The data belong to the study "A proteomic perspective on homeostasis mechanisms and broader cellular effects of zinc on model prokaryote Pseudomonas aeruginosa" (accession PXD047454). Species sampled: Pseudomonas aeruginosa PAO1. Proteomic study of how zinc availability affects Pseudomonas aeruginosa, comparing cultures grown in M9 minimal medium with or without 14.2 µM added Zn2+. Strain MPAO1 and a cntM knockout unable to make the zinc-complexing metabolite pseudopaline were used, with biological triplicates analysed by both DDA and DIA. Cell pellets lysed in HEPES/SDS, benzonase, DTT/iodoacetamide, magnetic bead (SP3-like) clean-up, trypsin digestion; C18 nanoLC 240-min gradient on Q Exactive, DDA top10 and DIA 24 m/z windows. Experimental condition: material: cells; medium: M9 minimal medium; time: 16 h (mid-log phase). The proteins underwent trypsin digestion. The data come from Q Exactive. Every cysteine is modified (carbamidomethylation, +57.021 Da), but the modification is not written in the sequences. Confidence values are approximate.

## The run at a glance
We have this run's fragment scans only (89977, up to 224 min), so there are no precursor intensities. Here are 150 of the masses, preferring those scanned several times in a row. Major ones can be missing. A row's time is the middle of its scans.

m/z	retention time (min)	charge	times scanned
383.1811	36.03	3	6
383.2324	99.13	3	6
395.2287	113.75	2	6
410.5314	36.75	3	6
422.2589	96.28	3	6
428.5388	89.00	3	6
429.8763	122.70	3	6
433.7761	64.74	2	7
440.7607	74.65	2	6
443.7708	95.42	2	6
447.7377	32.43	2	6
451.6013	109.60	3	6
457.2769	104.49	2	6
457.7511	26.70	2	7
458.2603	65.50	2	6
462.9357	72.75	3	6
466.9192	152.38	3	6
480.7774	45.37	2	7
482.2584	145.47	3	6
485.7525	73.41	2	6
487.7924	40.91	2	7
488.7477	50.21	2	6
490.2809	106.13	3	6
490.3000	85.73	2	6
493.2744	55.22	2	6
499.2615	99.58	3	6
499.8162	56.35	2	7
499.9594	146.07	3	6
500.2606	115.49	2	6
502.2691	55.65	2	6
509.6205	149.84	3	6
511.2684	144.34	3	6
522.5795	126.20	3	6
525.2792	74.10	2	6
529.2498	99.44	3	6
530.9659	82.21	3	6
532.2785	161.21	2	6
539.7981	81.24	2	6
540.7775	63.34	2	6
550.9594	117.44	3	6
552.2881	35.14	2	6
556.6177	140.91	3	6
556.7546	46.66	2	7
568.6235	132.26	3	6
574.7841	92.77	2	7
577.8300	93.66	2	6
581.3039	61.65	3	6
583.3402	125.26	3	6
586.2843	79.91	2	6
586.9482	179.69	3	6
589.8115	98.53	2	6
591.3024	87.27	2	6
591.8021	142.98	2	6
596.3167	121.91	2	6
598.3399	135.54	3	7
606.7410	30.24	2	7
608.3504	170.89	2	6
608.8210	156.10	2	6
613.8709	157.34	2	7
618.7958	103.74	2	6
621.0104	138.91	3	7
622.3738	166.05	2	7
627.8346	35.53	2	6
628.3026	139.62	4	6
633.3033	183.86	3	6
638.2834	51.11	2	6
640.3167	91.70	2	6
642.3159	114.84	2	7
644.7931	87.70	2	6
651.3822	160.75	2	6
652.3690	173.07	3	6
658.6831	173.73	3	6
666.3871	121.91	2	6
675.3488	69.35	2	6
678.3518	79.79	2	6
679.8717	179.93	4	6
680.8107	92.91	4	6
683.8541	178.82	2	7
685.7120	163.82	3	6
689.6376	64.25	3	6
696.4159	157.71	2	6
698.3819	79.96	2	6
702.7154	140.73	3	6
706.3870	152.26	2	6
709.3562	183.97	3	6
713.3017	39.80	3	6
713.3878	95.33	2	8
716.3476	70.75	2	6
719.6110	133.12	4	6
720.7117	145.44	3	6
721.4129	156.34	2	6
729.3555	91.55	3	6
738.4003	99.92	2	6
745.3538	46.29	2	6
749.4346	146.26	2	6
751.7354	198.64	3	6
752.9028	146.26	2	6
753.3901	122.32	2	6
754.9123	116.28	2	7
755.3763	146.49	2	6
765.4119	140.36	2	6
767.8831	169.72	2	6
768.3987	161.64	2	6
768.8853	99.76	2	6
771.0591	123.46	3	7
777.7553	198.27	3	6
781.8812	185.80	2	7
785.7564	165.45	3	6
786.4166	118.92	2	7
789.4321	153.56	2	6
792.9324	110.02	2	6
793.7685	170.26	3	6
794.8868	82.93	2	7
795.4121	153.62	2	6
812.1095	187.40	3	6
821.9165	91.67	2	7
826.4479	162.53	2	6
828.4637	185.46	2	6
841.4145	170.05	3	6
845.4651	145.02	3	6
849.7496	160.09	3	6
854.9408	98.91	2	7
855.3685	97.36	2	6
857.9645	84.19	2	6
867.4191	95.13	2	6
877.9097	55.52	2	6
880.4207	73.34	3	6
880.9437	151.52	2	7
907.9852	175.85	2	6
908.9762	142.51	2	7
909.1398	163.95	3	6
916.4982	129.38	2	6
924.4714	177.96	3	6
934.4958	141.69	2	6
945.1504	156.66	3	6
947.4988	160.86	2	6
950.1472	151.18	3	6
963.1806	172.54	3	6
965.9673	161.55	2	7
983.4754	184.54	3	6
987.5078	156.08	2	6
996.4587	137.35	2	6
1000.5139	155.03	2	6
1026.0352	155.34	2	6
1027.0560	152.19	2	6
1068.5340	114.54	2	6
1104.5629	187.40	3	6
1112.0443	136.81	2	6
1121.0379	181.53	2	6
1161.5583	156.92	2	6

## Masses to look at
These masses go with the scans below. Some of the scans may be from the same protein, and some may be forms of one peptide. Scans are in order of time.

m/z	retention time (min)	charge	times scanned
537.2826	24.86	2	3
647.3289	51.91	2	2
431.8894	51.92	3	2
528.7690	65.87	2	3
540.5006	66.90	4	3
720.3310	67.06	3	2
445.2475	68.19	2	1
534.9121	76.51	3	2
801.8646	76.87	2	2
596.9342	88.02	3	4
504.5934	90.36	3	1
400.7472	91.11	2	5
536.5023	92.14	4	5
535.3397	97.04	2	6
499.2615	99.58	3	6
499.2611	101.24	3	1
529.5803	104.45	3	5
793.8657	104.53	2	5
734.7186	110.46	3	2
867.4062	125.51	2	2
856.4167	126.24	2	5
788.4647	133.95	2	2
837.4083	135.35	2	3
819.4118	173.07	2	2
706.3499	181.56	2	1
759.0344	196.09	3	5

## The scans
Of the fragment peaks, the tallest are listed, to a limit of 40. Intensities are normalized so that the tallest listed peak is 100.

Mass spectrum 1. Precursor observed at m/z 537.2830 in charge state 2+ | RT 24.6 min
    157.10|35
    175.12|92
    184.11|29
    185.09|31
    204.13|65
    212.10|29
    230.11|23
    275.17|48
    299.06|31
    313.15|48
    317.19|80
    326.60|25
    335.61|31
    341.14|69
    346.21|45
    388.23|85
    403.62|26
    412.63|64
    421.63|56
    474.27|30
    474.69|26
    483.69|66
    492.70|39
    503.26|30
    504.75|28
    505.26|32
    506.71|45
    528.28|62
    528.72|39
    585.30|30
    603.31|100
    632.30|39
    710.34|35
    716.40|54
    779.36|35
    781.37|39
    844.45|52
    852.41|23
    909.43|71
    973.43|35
Explained peaks: [(204.13, "y2"), (275.17, "y3"), (346.21, "y4"), (474.27, "y5"), (603.31, "y6"), (716.40, "y7"), (844.45, "y9"), (230.11, "b2"), (585.30, "y6-H2O"), (212.10, "b2-H2O"), (341.14, "b4-NH3"), (710.34, "b7-H2O"), (852.41, "b9-H2O"), (528.28, "p-H2O²⁺")]
Rank 1: QTGAIEQAAGK (very strong, 99%)

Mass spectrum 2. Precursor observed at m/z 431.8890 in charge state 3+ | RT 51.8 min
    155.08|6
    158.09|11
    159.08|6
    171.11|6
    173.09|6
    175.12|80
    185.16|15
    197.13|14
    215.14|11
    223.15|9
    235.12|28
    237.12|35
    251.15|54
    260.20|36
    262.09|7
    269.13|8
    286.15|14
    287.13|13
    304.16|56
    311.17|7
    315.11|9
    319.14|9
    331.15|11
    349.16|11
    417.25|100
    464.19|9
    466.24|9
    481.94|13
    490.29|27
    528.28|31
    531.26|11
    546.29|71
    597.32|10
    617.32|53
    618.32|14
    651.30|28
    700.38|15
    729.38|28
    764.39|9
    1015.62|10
Explained peaks: [(175.12, "y1"), (304.16, "y2"), (417.25, "y3"), (546.29, "y4"), (617.32, "y5"), (349.16, "b3"), (158.09, "y1-NH3"), (286.15, "y2-H2O"), (287.13, "y2-NH3"), (528.28, "y4-H2O"), (331.15, "b3-H2O"), (531.26, "b5-H2O"), (223.15, "int HL-CO"), (235.12, "int PH"), (251.15, "int HL"), (466.24, "int HLSQ")]
Rank 1: NPHLSQAEIER (very strong, 99%)

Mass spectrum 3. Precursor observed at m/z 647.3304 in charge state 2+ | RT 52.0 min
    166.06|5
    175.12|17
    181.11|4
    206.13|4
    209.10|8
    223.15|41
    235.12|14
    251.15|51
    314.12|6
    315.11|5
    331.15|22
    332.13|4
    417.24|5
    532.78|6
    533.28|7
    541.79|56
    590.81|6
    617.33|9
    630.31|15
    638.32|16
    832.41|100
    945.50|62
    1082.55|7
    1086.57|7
The same neutral mass as scan 2, at another charge and at about the same time. Recurring here: that scan's y1, y3 and y5.
Explained peaks: [(175.12, "y1"), (417.24, "y3"), (617.33, "y5"), (832.41, "y7"), (945.50, "y8"), (1082.55, "y9"), (541.79, "y9²⁺"), (532.78, "y9-H2O²⁺"), (533.28, "y9-NH3²⁺"), (331.15, "b3-H2O"), (332.13, "b3-NH3"), (638.32, "p-H2O²⁺"), (223.15, "int HL-CO"), (235.12, "int PH"), (251.15, "int HL")]
Rank 1: NPHLSQAEIER (very strong, 99%)

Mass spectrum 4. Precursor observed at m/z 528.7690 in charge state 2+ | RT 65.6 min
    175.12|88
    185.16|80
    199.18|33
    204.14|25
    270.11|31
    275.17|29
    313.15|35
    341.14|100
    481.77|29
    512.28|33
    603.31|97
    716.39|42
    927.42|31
Compared with scan 1, this peptide measures about 17.03 Da lighter. The peaks in common include that scan's y2, y3, y6 and y7.
Explained peaks: [(204.14, "y2"), (275.17, "y3"), (603.31, "y6"), (716.39, "y7"), (270.11, "b3"), (341.14, "b4"), (313.15, "a4")]
Rank 1: (-17.03)-QTGAIEQAAGK (very strong, 99%)

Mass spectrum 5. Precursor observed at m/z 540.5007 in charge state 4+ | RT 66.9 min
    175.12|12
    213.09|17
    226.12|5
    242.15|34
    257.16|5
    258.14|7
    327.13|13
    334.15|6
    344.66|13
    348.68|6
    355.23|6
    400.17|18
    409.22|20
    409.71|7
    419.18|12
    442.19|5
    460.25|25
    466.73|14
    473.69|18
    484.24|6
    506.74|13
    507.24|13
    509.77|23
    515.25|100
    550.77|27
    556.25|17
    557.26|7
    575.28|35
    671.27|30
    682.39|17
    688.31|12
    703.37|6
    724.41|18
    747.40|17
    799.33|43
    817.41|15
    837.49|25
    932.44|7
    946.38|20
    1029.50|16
Explained peaks: [(460.25, "y4"), (575.28, "y5"), (703.37, "y6"), (817.41, "y7"), (932.44, "y8"), (466.73, "y8²⁺"), (1029.50, "y9"), (515.25, "y9²⁺"), (550.77, "y10²⁺"), (556.25, "b5"), (671.27, "b6"), (799.33, "b7"), (400.17, "b7²⁺"), (946.38, "b8"), (473.69, "b8²⁺"), (257.16, "y2-H2O"), (258.14, "y2-NH3"), (557.26, "y5-H2O"), (506.74, "y9-NH3²⁺"), (213.09, "int PD"), (327.13, "int PDN"), (507.24, "y9-NH3²⁺ M+1")]
Rank 1: DGVHFDQM(+15.99)IAPDNKDGQQK (very strong, 99%)

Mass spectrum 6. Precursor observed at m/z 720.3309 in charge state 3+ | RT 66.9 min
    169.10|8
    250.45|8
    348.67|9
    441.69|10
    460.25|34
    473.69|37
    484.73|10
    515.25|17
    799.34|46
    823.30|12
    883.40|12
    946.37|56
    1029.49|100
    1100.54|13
The same neutral mass as scan 5, in a different charge state and at about the same time. Recurring here: scan 5's b7, b8, b8²⁺, y4, y9 and y9²⁺.
Explained peaks: [(460.25, "y4"), (1029.49, "y9"), (515.25, "y9²⁺"), (1100.54, "y10"), (799.34, "b7"), (946.37, "b8"), (473.69, "b8²⁺"), (169.10, "int AP")]
Rank 1: DGVHFDQM(+15.99)IAPDNKDGQQK (strong, 90%)

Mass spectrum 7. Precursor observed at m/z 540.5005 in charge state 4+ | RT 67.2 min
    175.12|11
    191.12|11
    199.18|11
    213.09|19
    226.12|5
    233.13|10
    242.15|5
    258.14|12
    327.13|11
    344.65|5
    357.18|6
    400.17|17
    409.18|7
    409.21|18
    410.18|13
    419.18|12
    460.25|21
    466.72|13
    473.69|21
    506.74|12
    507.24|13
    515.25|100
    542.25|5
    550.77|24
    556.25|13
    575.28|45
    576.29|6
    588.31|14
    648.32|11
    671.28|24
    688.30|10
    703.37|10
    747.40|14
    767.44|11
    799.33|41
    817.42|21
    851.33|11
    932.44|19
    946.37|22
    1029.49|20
The same precursor as scan 5 and at about the same time. Shared peaks include that scan's y5, y6, y7, y8, y8²⁺, y9, y9²⁺ and y10²⁺.
Explained peaks: [(460.25, "y4"), (575.28, "y5"), (703.37, "y6"), (817.42, "y7"), (409.21, "y7²⁺"), (932.44, "y8"), (466.72, "y8²⁺"), (1029.49, "y9"), (515.25, "y9²⁺"), (550.77, "y10²⁺"), (409.18, "b4"), (556.25, "b5"), (671.28, "b6"), (799.33, "b7"), (400.17, "b7²⁺"), (946.37, "b8"), (473.69, "b8²⁺"), (258.14, "y2-NH3"), (506.74, "y9-NH3²⁺"), (542.25, "y10-NH3²⁺"), (213.09, "int PD"), (327.13, "int PDN"), (507.24, "y9-NH3²⁺ M+1")]
Rank 1: DGVHFDQM(+15.99)IAPDNKDGQQK (very strong, 99%)

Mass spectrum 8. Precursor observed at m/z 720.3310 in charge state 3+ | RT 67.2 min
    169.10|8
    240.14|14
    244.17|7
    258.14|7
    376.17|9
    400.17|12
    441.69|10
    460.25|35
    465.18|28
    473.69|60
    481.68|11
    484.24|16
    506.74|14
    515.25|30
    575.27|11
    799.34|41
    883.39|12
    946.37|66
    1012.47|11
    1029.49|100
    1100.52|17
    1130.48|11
Same precursor as scan 6 and at about the same time. Shared peaks include that scan's b7, b8, b8²⁺, y4, y9, y9²⁺ and y10.
Explained peaks: [(460.25, "y4"), (575.27, "y5"), (1029.49, "y9"), (515.25, "y9²⁺"), (1100.52, "y10"), (799.34, "b7"), (400.17, "b7²⁺"), (946.37, "b8"), (473.69, "b8²⁺"), (1130.48, "b10"), (258.14, "y2-NH3"), (1012.47, "y9-NH3"), (506.74, "y9-NH3²⁺"), (465.18, "b8-NH3²⁺"), (169.10, "int AP")]
Rank 1: DGVHFDQM(+15.99)IAPDNKDGQQK (strong, 90%)

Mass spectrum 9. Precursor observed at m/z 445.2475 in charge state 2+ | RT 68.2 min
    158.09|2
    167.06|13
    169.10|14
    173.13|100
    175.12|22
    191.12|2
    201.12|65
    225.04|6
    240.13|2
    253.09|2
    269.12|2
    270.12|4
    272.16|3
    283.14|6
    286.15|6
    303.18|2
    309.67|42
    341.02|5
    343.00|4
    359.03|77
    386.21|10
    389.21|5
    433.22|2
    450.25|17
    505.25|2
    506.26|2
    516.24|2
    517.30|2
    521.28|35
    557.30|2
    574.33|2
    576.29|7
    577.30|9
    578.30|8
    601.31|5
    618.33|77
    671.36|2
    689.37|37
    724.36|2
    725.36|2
Explained peaks: [(175.12, "y1"), (303.18, "y2"), (450.25, "y3"), (521.28, "y4"), (618.33, "y5"), (309.67, "y5²⁺"), (689.37, "y6"), (201.12, "b2"), (272.16, "b3"), (158.09, "y1-NH3"), (286.15, "y2-NH3"), (433.22, "y3-NH3"), (601.31, "y5-NH3"), (173.13, "a2"), (169.10, "int AP"), (240.13, "int APA")]
Rank 1: SLAPAFQR (very strong, 99%)

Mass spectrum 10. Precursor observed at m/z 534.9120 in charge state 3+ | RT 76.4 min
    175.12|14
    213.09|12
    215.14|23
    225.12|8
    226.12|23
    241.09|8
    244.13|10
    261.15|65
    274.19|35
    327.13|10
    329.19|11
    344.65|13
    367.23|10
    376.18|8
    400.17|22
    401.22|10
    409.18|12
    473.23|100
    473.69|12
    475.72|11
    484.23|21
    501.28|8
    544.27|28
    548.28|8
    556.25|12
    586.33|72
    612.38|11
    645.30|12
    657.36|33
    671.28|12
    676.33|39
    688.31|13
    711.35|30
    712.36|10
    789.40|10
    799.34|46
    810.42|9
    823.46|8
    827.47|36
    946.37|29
Compared with scan 6, the neutral mass is about 556.26 Da lighter. Shared peaks include scan 6's b7, b8 and b8²⁺. Moved by the same mass: that scan's y9 to 473.23 (y4 here).
Explained peaks: [(261.15, "y2"), (376.18, "y3"), (473.23, "y4"), (544.27, "y5"), (657.36, "y6"), (329.19, "y6²⁺"), (409.18, "b4"), (556.25, "b5"), (671.28, "b6"), (799.34, "b7"), (400.17, "b7²⁺"), (946.37, "b8"), (473.69, "b8²⁺"), (244.13, "a3"), (213.09, "int PD"), (327.13, "int PDN")]
Rank 1: DGVHFDQM(+15.99)IAPDNK (very strong, 99%)

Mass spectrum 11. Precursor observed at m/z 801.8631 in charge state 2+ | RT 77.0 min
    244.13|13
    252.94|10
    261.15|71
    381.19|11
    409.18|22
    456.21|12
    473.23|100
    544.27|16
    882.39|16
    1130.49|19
The same neutral mass as scan 10, in a different charge state. The peaks in common include scan 10's b4, y2, y4 and y5.
Explained peaks: [(261.15, "y2"), (473.23, "y4"), (544.27, "y5"), (409.18, "b4"), (1130.49, "b10"), (244.13, "a3"), (381.19, "a4")]
Rank 1: DGVHFDQM(+15.99)IAPDNK (strong, 90%)

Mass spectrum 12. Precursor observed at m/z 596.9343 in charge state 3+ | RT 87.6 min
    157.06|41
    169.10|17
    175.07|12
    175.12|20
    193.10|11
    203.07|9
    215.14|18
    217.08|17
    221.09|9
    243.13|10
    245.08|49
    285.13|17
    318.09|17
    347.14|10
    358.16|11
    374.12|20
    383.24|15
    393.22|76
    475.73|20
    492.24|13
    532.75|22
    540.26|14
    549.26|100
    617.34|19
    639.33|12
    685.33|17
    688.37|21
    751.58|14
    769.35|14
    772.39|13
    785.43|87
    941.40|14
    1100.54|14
Explained peaks: [(383.24, "y3"), (617.34, "y5"), (688.37, "y6"), (785.43, "y7"), (393.22, "y7²⁺"), (1100.54, "y10"), (203.07, "b2"), (318.09, "b3"), (175.07, "a2"), (358.16, "int LED"), (374.12, "int DEE"), (540.26, "int PAYAH"), (639.33, "int PAYAHV")]
Rank 1: SDDEELEDAPAYAHVK (strong, 90%)

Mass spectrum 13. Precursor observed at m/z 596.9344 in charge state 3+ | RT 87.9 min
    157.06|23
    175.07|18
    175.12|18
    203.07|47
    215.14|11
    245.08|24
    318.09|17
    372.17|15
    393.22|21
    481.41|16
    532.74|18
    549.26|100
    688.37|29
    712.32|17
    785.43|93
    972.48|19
Same precursor as scan 12 and at about the same time. Shared peaks include that scan's b2, b3, y6, y7 and y7²⁺.
Explained peaks: [(688.37, "y6"), (785.43, "y7"), (393.22, "y7²⁺"), (203.07, "b2"), (318.09, "b3"), (175.07, "a2"), (245.08, "int DE"), (372.17, "int YAH")]
Rank 1: SDDEELEDAPAYAHVK (strong, 90%)

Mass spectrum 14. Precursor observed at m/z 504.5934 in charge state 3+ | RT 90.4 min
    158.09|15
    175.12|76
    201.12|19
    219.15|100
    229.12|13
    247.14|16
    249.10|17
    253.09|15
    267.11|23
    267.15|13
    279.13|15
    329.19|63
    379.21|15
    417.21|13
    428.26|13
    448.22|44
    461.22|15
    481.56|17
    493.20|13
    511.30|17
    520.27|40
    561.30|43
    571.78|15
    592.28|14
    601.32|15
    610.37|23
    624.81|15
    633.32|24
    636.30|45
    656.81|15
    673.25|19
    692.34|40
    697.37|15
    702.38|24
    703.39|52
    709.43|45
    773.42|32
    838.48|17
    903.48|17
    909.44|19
Explained peaks: [(175.12, "y1"), (329.19, "y3"), (428.26, "y4"), (520.27, "y9²⁺"), (633.32, "y11²⁺"), (247.14, "b2"), (158.09, "y1-NH3"), (511.30, "y5-CH4SO"), (610.37, "y6-CH4SO"), (709.43, "y7-CH4SO"), (601.32, "y11-CH4SO²⁺"), (219.15, "a2"), (493.20, "int PEHE")]
Rank 1: VFPEHEVVM(+15.99)VPGR (strong, 90%)
Apparently also in the isolation window: DHGESFM(+15.99)MLESGR (3+, m/z 504.55): b2 253.09, y4 448.22, y5 561.30, b6 673.25, y6 692.34

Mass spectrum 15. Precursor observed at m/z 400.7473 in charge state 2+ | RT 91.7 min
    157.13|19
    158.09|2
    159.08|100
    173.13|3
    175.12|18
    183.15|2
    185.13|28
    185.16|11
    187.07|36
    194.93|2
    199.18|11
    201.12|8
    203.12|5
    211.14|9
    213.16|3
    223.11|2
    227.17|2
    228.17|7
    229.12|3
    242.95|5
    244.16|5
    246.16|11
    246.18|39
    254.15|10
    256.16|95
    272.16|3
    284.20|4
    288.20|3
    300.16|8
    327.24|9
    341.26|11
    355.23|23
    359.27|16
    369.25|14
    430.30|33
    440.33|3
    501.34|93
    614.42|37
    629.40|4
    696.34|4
Explained peaks: [(246.18, "y2"), (359.27, "y3"), (430.30, "y4"), (501.34, "y5"), (614.42, "y6"), (187.07, "b2"), (300.16, "b3"), (228.17, "y2-H2O"), (341.26, "y3-H2O"), (159.08, "a2"), (272.16, "a3"), (157.13, "int AI-CO"), (185.13, "int AI"), (185.16, "int LV-CO"), (213.16, "int LV"), (256.16, "int AIA"), (284.20, "int ALV"), (355.23, "int AALV"), (369.25, "int IAAL")]
Rank 1: DAIAALVK (very strong, 99%)

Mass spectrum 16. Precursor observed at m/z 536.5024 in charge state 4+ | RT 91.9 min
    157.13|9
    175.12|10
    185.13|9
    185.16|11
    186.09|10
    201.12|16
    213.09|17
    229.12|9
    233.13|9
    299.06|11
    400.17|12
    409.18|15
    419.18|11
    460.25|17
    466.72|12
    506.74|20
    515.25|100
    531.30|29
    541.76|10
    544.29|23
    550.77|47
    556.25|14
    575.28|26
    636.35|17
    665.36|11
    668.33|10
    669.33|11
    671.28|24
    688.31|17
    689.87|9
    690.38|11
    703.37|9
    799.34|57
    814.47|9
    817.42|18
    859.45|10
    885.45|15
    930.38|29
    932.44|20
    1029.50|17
Compared with scan 6, this peptide measures about 15.99 Da lighter. Shared peaks include scan 6's b7, y4, y9 and y9²⁺. Moved by the same mass: that scan's b8 to 930.38.
Explained peaks: [(460.25, "y4"), (575.28, "y5"), (703.37, "y6"), (817.42, "y7"), (932.44, "y8"), (466.72, "y8²⁺"), (1029.50, "y9"), (515.25, "y9²⁺"), (550.77, "y10²⁺"), (409.18, "b4"), (556.25, "b5"), (671.28, "b6"), (799.34, "b7"), (930.38, "b8"), (506.74, "y9-NH3²⁺"), (541.76, "y10-H2O²⁺"), (157.13, "int IA-CO"), (185.13, "int IA"), (186.09, "int GQ"), (213.09, "int PD")]
Rank 1: DGVHFDQMIAPDNKDGQQK (very strong, 99%)

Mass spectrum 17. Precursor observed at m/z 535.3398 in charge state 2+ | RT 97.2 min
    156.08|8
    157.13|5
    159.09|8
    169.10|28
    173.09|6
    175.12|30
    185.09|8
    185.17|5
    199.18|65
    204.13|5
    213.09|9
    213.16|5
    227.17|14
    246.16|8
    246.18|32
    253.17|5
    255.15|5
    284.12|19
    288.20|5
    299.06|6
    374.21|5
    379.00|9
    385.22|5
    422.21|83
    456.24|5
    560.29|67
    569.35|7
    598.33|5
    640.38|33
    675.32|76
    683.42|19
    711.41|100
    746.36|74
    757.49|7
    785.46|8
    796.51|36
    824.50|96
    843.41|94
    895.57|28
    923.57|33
Explained peaks: [(246.18, "y2"), (385.22, "b3"), (569.35, "b5"), (640.38, "b6"), (711.41, "b7"), (824.50, "b8"), (923.57, "b9"), (253.17, "b2-NH3"), (683.42, "a7"), (895.57, "a9")]
Rank 1: IRDAIAALVK (very strong, 99%)
Apparently also in the isolation window: LLPADWQAR (2+, m/z 535.29): y1 175.12, b2 227.17, y2 246.16, y3 374.21, y4 560.29, y5 675.32, y6 746.36, y7 843.41

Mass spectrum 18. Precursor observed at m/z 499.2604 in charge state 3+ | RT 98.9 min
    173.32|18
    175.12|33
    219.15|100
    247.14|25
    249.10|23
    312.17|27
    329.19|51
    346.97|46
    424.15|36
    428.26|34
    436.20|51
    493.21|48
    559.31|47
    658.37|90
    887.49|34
Relative to scan 14, the neutral mass is about 16.00 Da lighter. Shared peaks include that scan's b2, y1, y3 and y4.
Explained peaks: [(175.12, "y1"), (329.19, "y3"), (428.26, "y4"), (559.31, "y5"), (658.37, "y6"), (247.14, "b2"), (312.17, "y3-NH3"), (219.15, "a2"), (493.21, "int PEHE")]
Rank 1: VFPEHEVVMVPGR (very strong, 99%)

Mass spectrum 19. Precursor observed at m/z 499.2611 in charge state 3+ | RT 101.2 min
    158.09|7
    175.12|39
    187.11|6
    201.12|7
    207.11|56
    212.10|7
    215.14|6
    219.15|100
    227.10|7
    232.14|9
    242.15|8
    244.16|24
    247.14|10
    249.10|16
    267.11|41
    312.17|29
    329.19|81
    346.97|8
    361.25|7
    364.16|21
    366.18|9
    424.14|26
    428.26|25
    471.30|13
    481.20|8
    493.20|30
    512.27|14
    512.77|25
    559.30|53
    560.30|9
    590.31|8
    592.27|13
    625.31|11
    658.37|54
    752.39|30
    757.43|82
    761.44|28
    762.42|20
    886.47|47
The same precursor as scan 18, but 2 min later. Shared peaks include that scan's b2, y1, y3, y4, y5 and y6.
Explained peaks: [(175.12, "y1"), (232.14, "y2"), (329.19, "y3"), (428.26, "y4"), (559.30, "y5"), (658.37, "y6"), (757.43, "y7"), (886.47, "y8"), (512.27, "y9²⁺"), (625.31, "y11²⁺"), (247.14, "b2"), (158.09, "y1-NH3"), (312.17, "y3-NH3"), (219.15, "a2"), (227.10, "int PE"), (364.16, "int PEH"), (366.18, "int HEV"), (493.20, "int PEHE"), (592.27, "int PEHEV")]
Rank 1: VFPEHEVVMVPGR (very strong, 99%)

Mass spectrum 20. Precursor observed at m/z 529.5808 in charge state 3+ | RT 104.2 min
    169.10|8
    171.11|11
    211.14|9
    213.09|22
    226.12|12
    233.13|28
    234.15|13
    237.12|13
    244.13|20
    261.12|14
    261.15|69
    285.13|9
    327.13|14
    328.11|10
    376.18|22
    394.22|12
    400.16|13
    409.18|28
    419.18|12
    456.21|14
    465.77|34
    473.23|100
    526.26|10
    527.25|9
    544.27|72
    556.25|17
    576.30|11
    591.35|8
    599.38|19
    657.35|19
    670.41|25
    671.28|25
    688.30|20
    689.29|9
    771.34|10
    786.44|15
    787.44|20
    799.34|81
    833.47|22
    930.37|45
Relative to scan 11, this peptide measures about 15.99 Da lighter. Shared peaks include scan 11's b4, y2, y4 and y5.
Explained peaks: [(261.15, "y2"), (376.18, "y3"), (473.23, "y4"), (237.12, "y4²⁺"), (544.27, "y5"), (657.35, "y6"), (409.18, "b4"), (556.25, "b5"), (671.28, "b6"), (799.34, "b7"), (930.37, "b8"), (456.21, "y4-NH3"), (526.26, "y5-H2O"), (527.25, "y5-NH3"), (244.13, "a3"), (771.34, "a7"), (169.10, "int AP"), (213.09, "int PD"), (285.13, "int HF"), (327.13, "int PDN"), (400.16, "int HFD")]
Rank 1: DGVHFDQMIAPDNK (very strong, 99%)
Apparently also in the isolation window: GAPYAPLLEK (2+, m/z 529.80): b3 226.12, y5 599.38, y6 670.41, y7 833.47

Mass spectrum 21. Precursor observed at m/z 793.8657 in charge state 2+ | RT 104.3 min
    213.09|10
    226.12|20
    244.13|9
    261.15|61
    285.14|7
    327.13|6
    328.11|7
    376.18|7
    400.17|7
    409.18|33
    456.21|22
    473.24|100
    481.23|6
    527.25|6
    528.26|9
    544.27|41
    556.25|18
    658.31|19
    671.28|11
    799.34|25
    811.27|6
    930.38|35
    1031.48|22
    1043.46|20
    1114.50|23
Same neutral mass as scan 20, in a different charge state and at about the same time. Shared peaks include that scan's b5, b6, b7, b8, y2, y3, y4 and y5.
Explained peaks: [(261.15, "y2"), (376.18, "y3"), (473.24, "y4"), (544.27, "y5"), (1031.48, "y9"), (658.31, "y11²⁺"), (409.18, "b4"), (556.25, "b5"), (671.28, "b6"), (799.34, "b7"), (400.17, "b7²⁺"), (930.38, "b8"), (1043.46, "b9"), (1114.50, "b10"), (456.21, "y4-NH3"), (527.25, "y5-NH3"), (244.13, "a3"), (213.09, "int PD"), (285.14, "int HF"), (327.13, "int PDN")]
Rank 1: DGVHFDQMIAPDNK (very strong, 99%)

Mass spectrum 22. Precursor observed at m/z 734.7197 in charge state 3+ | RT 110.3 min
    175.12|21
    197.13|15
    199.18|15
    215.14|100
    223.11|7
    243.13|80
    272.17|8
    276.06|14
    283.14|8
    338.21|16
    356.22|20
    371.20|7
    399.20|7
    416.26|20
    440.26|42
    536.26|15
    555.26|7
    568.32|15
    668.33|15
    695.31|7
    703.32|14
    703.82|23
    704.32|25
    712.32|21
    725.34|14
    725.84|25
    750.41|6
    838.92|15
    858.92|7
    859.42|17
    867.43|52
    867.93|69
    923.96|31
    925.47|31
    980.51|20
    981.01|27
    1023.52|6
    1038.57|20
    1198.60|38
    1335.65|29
Explained peaks: [(175.12, "y1"), (272.17, "y2"), (440.26, "y4"), (568.32, "y5"), (925.47, "y8"), (1038.57, "y9"), (1198.60, "y10"), (1335.65, "y11"), (668.33, "y11²⁺"), (838.92, "y15²⁺"), (867.43, "y16²⁺"), (923.96, "y17²⁺"), (980.51, "y18²⁺"), (243.13, "b2"), (356.22, "b3"), (858.92, "y16-NH3²⁺"), (338.21, "b3-H2O"), (215.14, "a2"), (867.93, "y16²⁺ M+1"), (981.01, "y18²⁺ M+1")]
Rank 1: EILLGGGNIHCITQQQPAPR (very strong, 99%)

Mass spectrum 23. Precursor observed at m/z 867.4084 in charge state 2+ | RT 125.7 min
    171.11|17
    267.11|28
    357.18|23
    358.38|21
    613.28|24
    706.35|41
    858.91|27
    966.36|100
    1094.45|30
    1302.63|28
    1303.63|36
Explained peaks: [(966.36, "y8"), (1094.45, "y9"), (171.11, "b2"), (1302.63, "b12"), (858.91, "p-NH3²⁺"), (267.11, "int HE"), (357.18, "int IQD"), (1303.63, "b12 M+1")]
Rank 1: LGIQDLKPDNADHEF, carrying a sodium ion in place of a proton (+21.982 Da) at an undetermined site (weak, 40%)

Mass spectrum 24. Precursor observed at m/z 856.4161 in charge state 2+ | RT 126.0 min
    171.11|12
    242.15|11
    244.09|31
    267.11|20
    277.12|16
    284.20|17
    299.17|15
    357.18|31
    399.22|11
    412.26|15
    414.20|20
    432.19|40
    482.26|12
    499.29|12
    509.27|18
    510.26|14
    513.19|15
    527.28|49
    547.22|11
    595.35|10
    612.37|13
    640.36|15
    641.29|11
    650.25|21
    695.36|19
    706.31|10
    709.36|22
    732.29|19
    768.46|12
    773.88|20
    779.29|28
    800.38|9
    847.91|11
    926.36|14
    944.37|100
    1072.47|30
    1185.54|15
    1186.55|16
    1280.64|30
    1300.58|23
Explained peaks: [(432.19, "y3"), (547.22, "y4"), (732.29, "y6"), (944.37, "y8"), (1072.47, "y9"), (1185.54, "y10"), (1300.58, "y11"), (171.11, "b2"), (284.20, "b3"), (412.26, "b4"), (527.28, "b5"), (640.36, "b6"), (768.46, "b7"), (1280.64, "b12"), (709.36, "b13²⁺"), (773.88, "b14²⁺"), (277.12, "y2-H2O"), (926.36, "y8-H2O"), (706.31, "y12-NH3²⁺"), (509.27, "b5-H2O"), (510.26, "b5-NH3"), (482.26, "b9-NH3²⁺"), (499.29, "a5"), (612.37, "a6"), (242.15, "int IQ"), (244.09, "int QD"), (267.11, "int HE"), (299.17, "int GIQ"), (357.18, "int IQD"), (414.20, "int GIQD"), (513.19, "int PDNAD"), (650.25, "int PDNADH"), (1186.55, "y10 M+1")]
Rank 1: LGIQDLKPDNADHEF (very strong, 99%)

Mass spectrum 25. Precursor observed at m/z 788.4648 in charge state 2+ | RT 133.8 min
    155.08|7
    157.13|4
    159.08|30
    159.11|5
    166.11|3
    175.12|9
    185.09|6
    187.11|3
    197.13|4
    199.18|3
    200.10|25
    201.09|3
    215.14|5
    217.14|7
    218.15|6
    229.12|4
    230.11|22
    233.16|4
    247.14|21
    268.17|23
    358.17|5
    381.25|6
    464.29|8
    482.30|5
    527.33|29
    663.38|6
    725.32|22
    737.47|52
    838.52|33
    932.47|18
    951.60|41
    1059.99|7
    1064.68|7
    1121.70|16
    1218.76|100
Explained peaks: [(175.12, "y1"), (527.33, "y5"), (737.47, "y7"), (838.52, "y8"), (951.60, "y9"), (1064.68, "y10"), (1121.70, "y11"), (1218.76, "y12"), (159.08, "b2"), (230.11, "b3"), (358.17, "b4"), (155.08, "int PG"), (197.13, "int PV"), (200.10, "int AQ"), (215.14, "int LT"), (268.17, "int PGI"), (381.25, "int PGIL")]
Rank 1: SAAQPGILTPIPVVGR (very strong, 99%)

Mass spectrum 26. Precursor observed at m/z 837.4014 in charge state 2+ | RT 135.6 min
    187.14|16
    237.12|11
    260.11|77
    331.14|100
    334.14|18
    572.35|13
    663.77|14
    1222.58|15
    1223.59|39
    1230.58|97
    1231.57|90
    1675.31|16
Explained peaks: [(572.35, "y5"), (1230.58, "y11"), (260.11, "b2"), (331.14, "b3")]
Rank 1: MQAIPGEEMDNIIGR (strong, 90%)

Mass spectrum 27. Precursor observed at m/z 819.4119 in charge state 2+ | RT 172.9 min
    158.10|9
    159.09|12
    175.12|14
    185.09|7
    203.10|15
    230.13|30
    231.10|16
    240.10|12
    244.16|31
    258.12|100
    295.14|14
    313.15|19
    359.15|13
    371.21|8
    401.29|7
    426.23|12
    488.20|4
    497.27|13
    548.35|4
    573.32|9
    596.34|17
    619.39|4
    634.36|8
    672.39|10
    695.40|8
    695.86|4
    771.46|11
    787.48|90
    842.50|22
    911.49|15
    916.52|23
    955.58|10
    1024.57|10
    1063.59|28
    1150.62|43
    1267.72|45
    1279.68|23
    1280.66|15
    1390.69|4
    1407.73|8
Explained peaks: [(175.12, "y1"), (401.29, "y3"), (548.35, "y4"), (619.39, "y5"), (787.48, "y7"), (916.52, "y8"), (1063.59, "y9"), (1150.62, "y10"), (1279.68, "y11"), (1407.73, "y12"), (231.10, "b2"), (359.15, "b3"), (488.20, "b4"), (158.10, "y1-NH3"), (1390.69, "y12-NH3"), (695.86, "y12-NH3²⁺"), (203.10, "a2")]
Rank 1: TEQESFEPAAFLLR (very strong, 99%)
Apparently also in the isolation window: WAIPSQIAVVTDIPK (2+, m/z 819.47): y2 244.16, b2 258.12, b3 371.21, y5 573.32, y6 672.39, y7 771.46, y8 842.50, y9 955.58, y12 1267.72

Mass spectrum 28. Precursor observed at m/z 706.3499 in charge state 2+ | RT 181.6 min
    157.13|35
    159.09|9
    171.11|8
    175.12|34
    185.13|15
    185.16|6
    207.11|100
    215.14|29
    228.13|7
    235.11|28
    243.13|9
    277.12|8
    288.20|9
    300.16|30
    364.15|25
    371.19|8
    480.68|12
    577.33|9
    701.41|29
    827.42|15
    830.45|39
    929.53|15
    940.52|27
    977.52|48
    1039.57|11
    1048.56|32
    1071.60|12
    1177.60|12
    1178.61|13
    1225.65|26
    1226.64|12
Explained peaks: [(175.12, "y1"), (288.20, "y2"), (701.41, "y5"), (830.45, "y6"), (977.52, "y7"), (1048.56, "y8"), (1177.60, "y9"), (235.11, "b2"), (364.15, "b3"), (207.11, "a2"), (228.13, "int VQ"), (277.12, "int FE"), (159.09, "W immonium"), (1178.61, "y9 M+1")]
Rank 1: SFEAFEVQWLR (strong, 90%)

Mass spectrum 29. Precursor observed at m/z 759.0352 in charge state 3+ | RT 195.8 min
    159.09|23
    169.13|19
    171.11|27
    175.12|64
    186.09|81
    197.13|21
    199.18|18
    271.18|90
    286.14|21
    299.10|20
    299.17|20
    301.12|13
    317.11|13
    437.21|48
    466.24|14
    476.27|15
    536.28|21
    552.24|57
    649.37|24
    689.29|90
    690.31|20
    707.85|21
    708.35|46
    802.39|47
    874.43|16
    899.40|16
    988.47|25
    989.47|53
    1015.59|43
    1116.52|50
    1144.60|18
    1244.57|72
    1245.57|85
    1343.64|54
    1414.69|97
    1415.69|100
Explained peaks: [(175.12, "y1"), (437.21, "y3"), (552.24, "y4"), (689.29, "y5"), (802.39, "y6"), (988.47, "y7"), (1116.52, "y8"), (1244.57, "y9"), (1343.64, "y10"), (1414.69, "y11"), (707.85, "y11²⁺"), (874.43, "y14²⁺"), (186.09, "b3"), (299.17, "b4"), (271.18, "a4"), (171.11, "int GL"), (286.14, "int GLD"), (317.11, "int DGGS"), (159.09, "W immonium"), (1245.57, "y9 M+1"), (1415.69, "y11 M+1")]
Rank 1: GAGLDGGSFVAVQQWLHDFDR (very strong, 99%)

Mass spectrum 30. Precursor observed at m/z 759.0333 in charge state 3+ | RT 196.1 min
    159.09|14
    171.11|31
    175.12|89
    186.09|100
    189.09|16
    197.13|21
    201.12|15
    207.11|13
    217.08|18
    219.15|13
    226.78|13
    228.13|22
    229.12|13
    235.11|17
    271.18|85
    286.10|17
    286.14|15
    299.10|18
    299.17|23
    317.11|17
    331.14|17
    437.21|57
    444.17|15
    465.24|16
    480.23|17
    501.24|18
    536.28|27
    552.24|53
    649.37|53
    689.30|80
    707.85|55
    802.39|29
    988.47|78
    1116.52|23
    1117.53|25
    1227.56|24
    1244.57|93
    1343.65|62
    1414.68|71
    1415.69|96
The same precursor as scan 29 and at about the same time. The peaks in common include scan 29's y5, y6, y7, y8, y9, y10, y11 and y11²⁺.
Explained peaks: [(175.12, "y1"), (437.21, "y3"), (552.24, "y4"), (689.30, "y5"), (802.39, "y6"), (988.47, "y7"), (1116.52, "y8"), (1244.57, "y9"), (1343.65, "y10"), (1414.68, "y11"), (707.85, "y11²⁺"), (186.09, "b3"), (299.17, "b4"), (1227.56, "y9-NH3"), (271.18, "a4"), (171.11, "int GL"), (228.13, "int VQ"), (235.11, "int SF"), (286.14, "int GLD"), (317.11, "int DGGS"), (159.09, "W immonium"), (1117.53, "y8 M+1"), (1415.69, "y11 M+1")]
Rank 1: GAGLDGGSFVAVQQWLHDFDR (very strong, 99%)

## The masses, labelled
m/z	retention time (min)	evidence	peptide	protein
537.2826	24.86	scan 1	QTGAIEQAAGK	icmP
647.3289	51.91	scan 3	NPHLSQAEIER	aguA
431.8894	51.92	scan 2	NPHLSQAEIER	aguA
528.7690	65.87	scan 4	(-17.03)-QTGAIEQAAGK	icmP
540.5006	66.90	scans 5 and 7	DGVHFDQM(+15.99)IAPDNKDGQQK	icmP
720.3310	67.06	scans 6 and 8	DGVHFDQM(+15.99)IAPDNKDGQQK	icmP
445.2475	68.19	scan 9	SLAPAFQR	Dyp-type peroxidase C-terminal domain-containing protein (Q9I078)
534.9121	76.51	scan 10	DGVHFDQM(+15.99)IAPDNK	icmP
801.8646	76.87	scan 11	DGVHFDQM(+15.99)IAPDNK	icmP
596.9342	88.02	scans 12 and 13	SDDEELEDAPAYAHVK	Dyp-type peroxidase C-terminal domain-containing protein (Q9I078)
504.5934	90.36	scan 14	VFPEHEVVM(+15.99)VPGR	aguA
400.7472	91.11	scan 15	DAIAALVK	icmP
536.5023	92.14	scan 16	DGVHFDQMIAPDNKDGQQK	icmP
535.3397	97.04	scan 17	IRDAIAALVK	icmP
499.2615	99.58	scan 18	VFPEHEVVMVPGR	aguA
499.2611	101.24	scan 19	VFPEHEVVMVPGR	aguA
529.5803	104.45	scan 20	DGVHFDQMIAPDNK	icmP
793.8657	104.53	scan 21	DGVHFDQMIAPDNK	icmP
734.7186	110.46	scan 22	EILLGGGNIHCITQQQPAPR	aguA
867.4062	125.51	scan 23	LGIQDLKPDNADHEF and a sodium ion in place of a proton (+21.982 Da), position not fixed by the fragments (only a guess)	icmP, if the peptide is right
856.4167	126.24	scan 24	LGIQDLKPDNADHEF	icmP
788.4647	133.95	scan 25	SAAQPGILTPIPVVGR	Dyp-type peroxidase C-terminal domain-containing protein (Q9I078)
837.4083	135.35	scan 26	MQAIPGEEMDNIIGR	Dyp-type peroxidase C-terminal domain-containing protein (Q9I078)
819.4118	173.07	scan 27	TEQESFEPAAFLLR	Dyp-type peroxidase C-terminal domain-containing protein (Q9I078)
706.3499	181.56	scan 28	SFEAFEVQWLR	Dyp-type peroxidase C-terminal domain-containing protein (Q9I078)
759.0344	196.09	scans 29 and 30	GAGLDGGSFVAVQQWLHDFDR	Dyp-type peroxidase C-terminal domain-containing protein (Q9I078)

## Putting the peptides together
- Scans 1, 4, 5, 6, 7, 8, 10, 11, 15, 16, 17, 20, 21 and 24: 6 peptides of Insulin-cleaving metalloproteinase outer membrane protein (icmP, Q9HW32). These scans cover residues 392-446 of its 446 residues. Scan 23 may belong here too.
- Scans 2, 3, 14, 18, 19 and 22: 3 peptides of Agmatine deiminase (aguA, Q9I6J9). These scans cover residues 181-191 and 334-366 of its 368 residues.
- Scans 9, 12, 13, 25, 26, 27, 28, 29 and 30: 7 peptides of Dyp-type peroxidase C-terminal domain-containing protein (PA2765, Q9I078). These scans cover residues 8-23, 112-119, 159-194, 197-212, 214-227 and 248-258 of its 299 residues.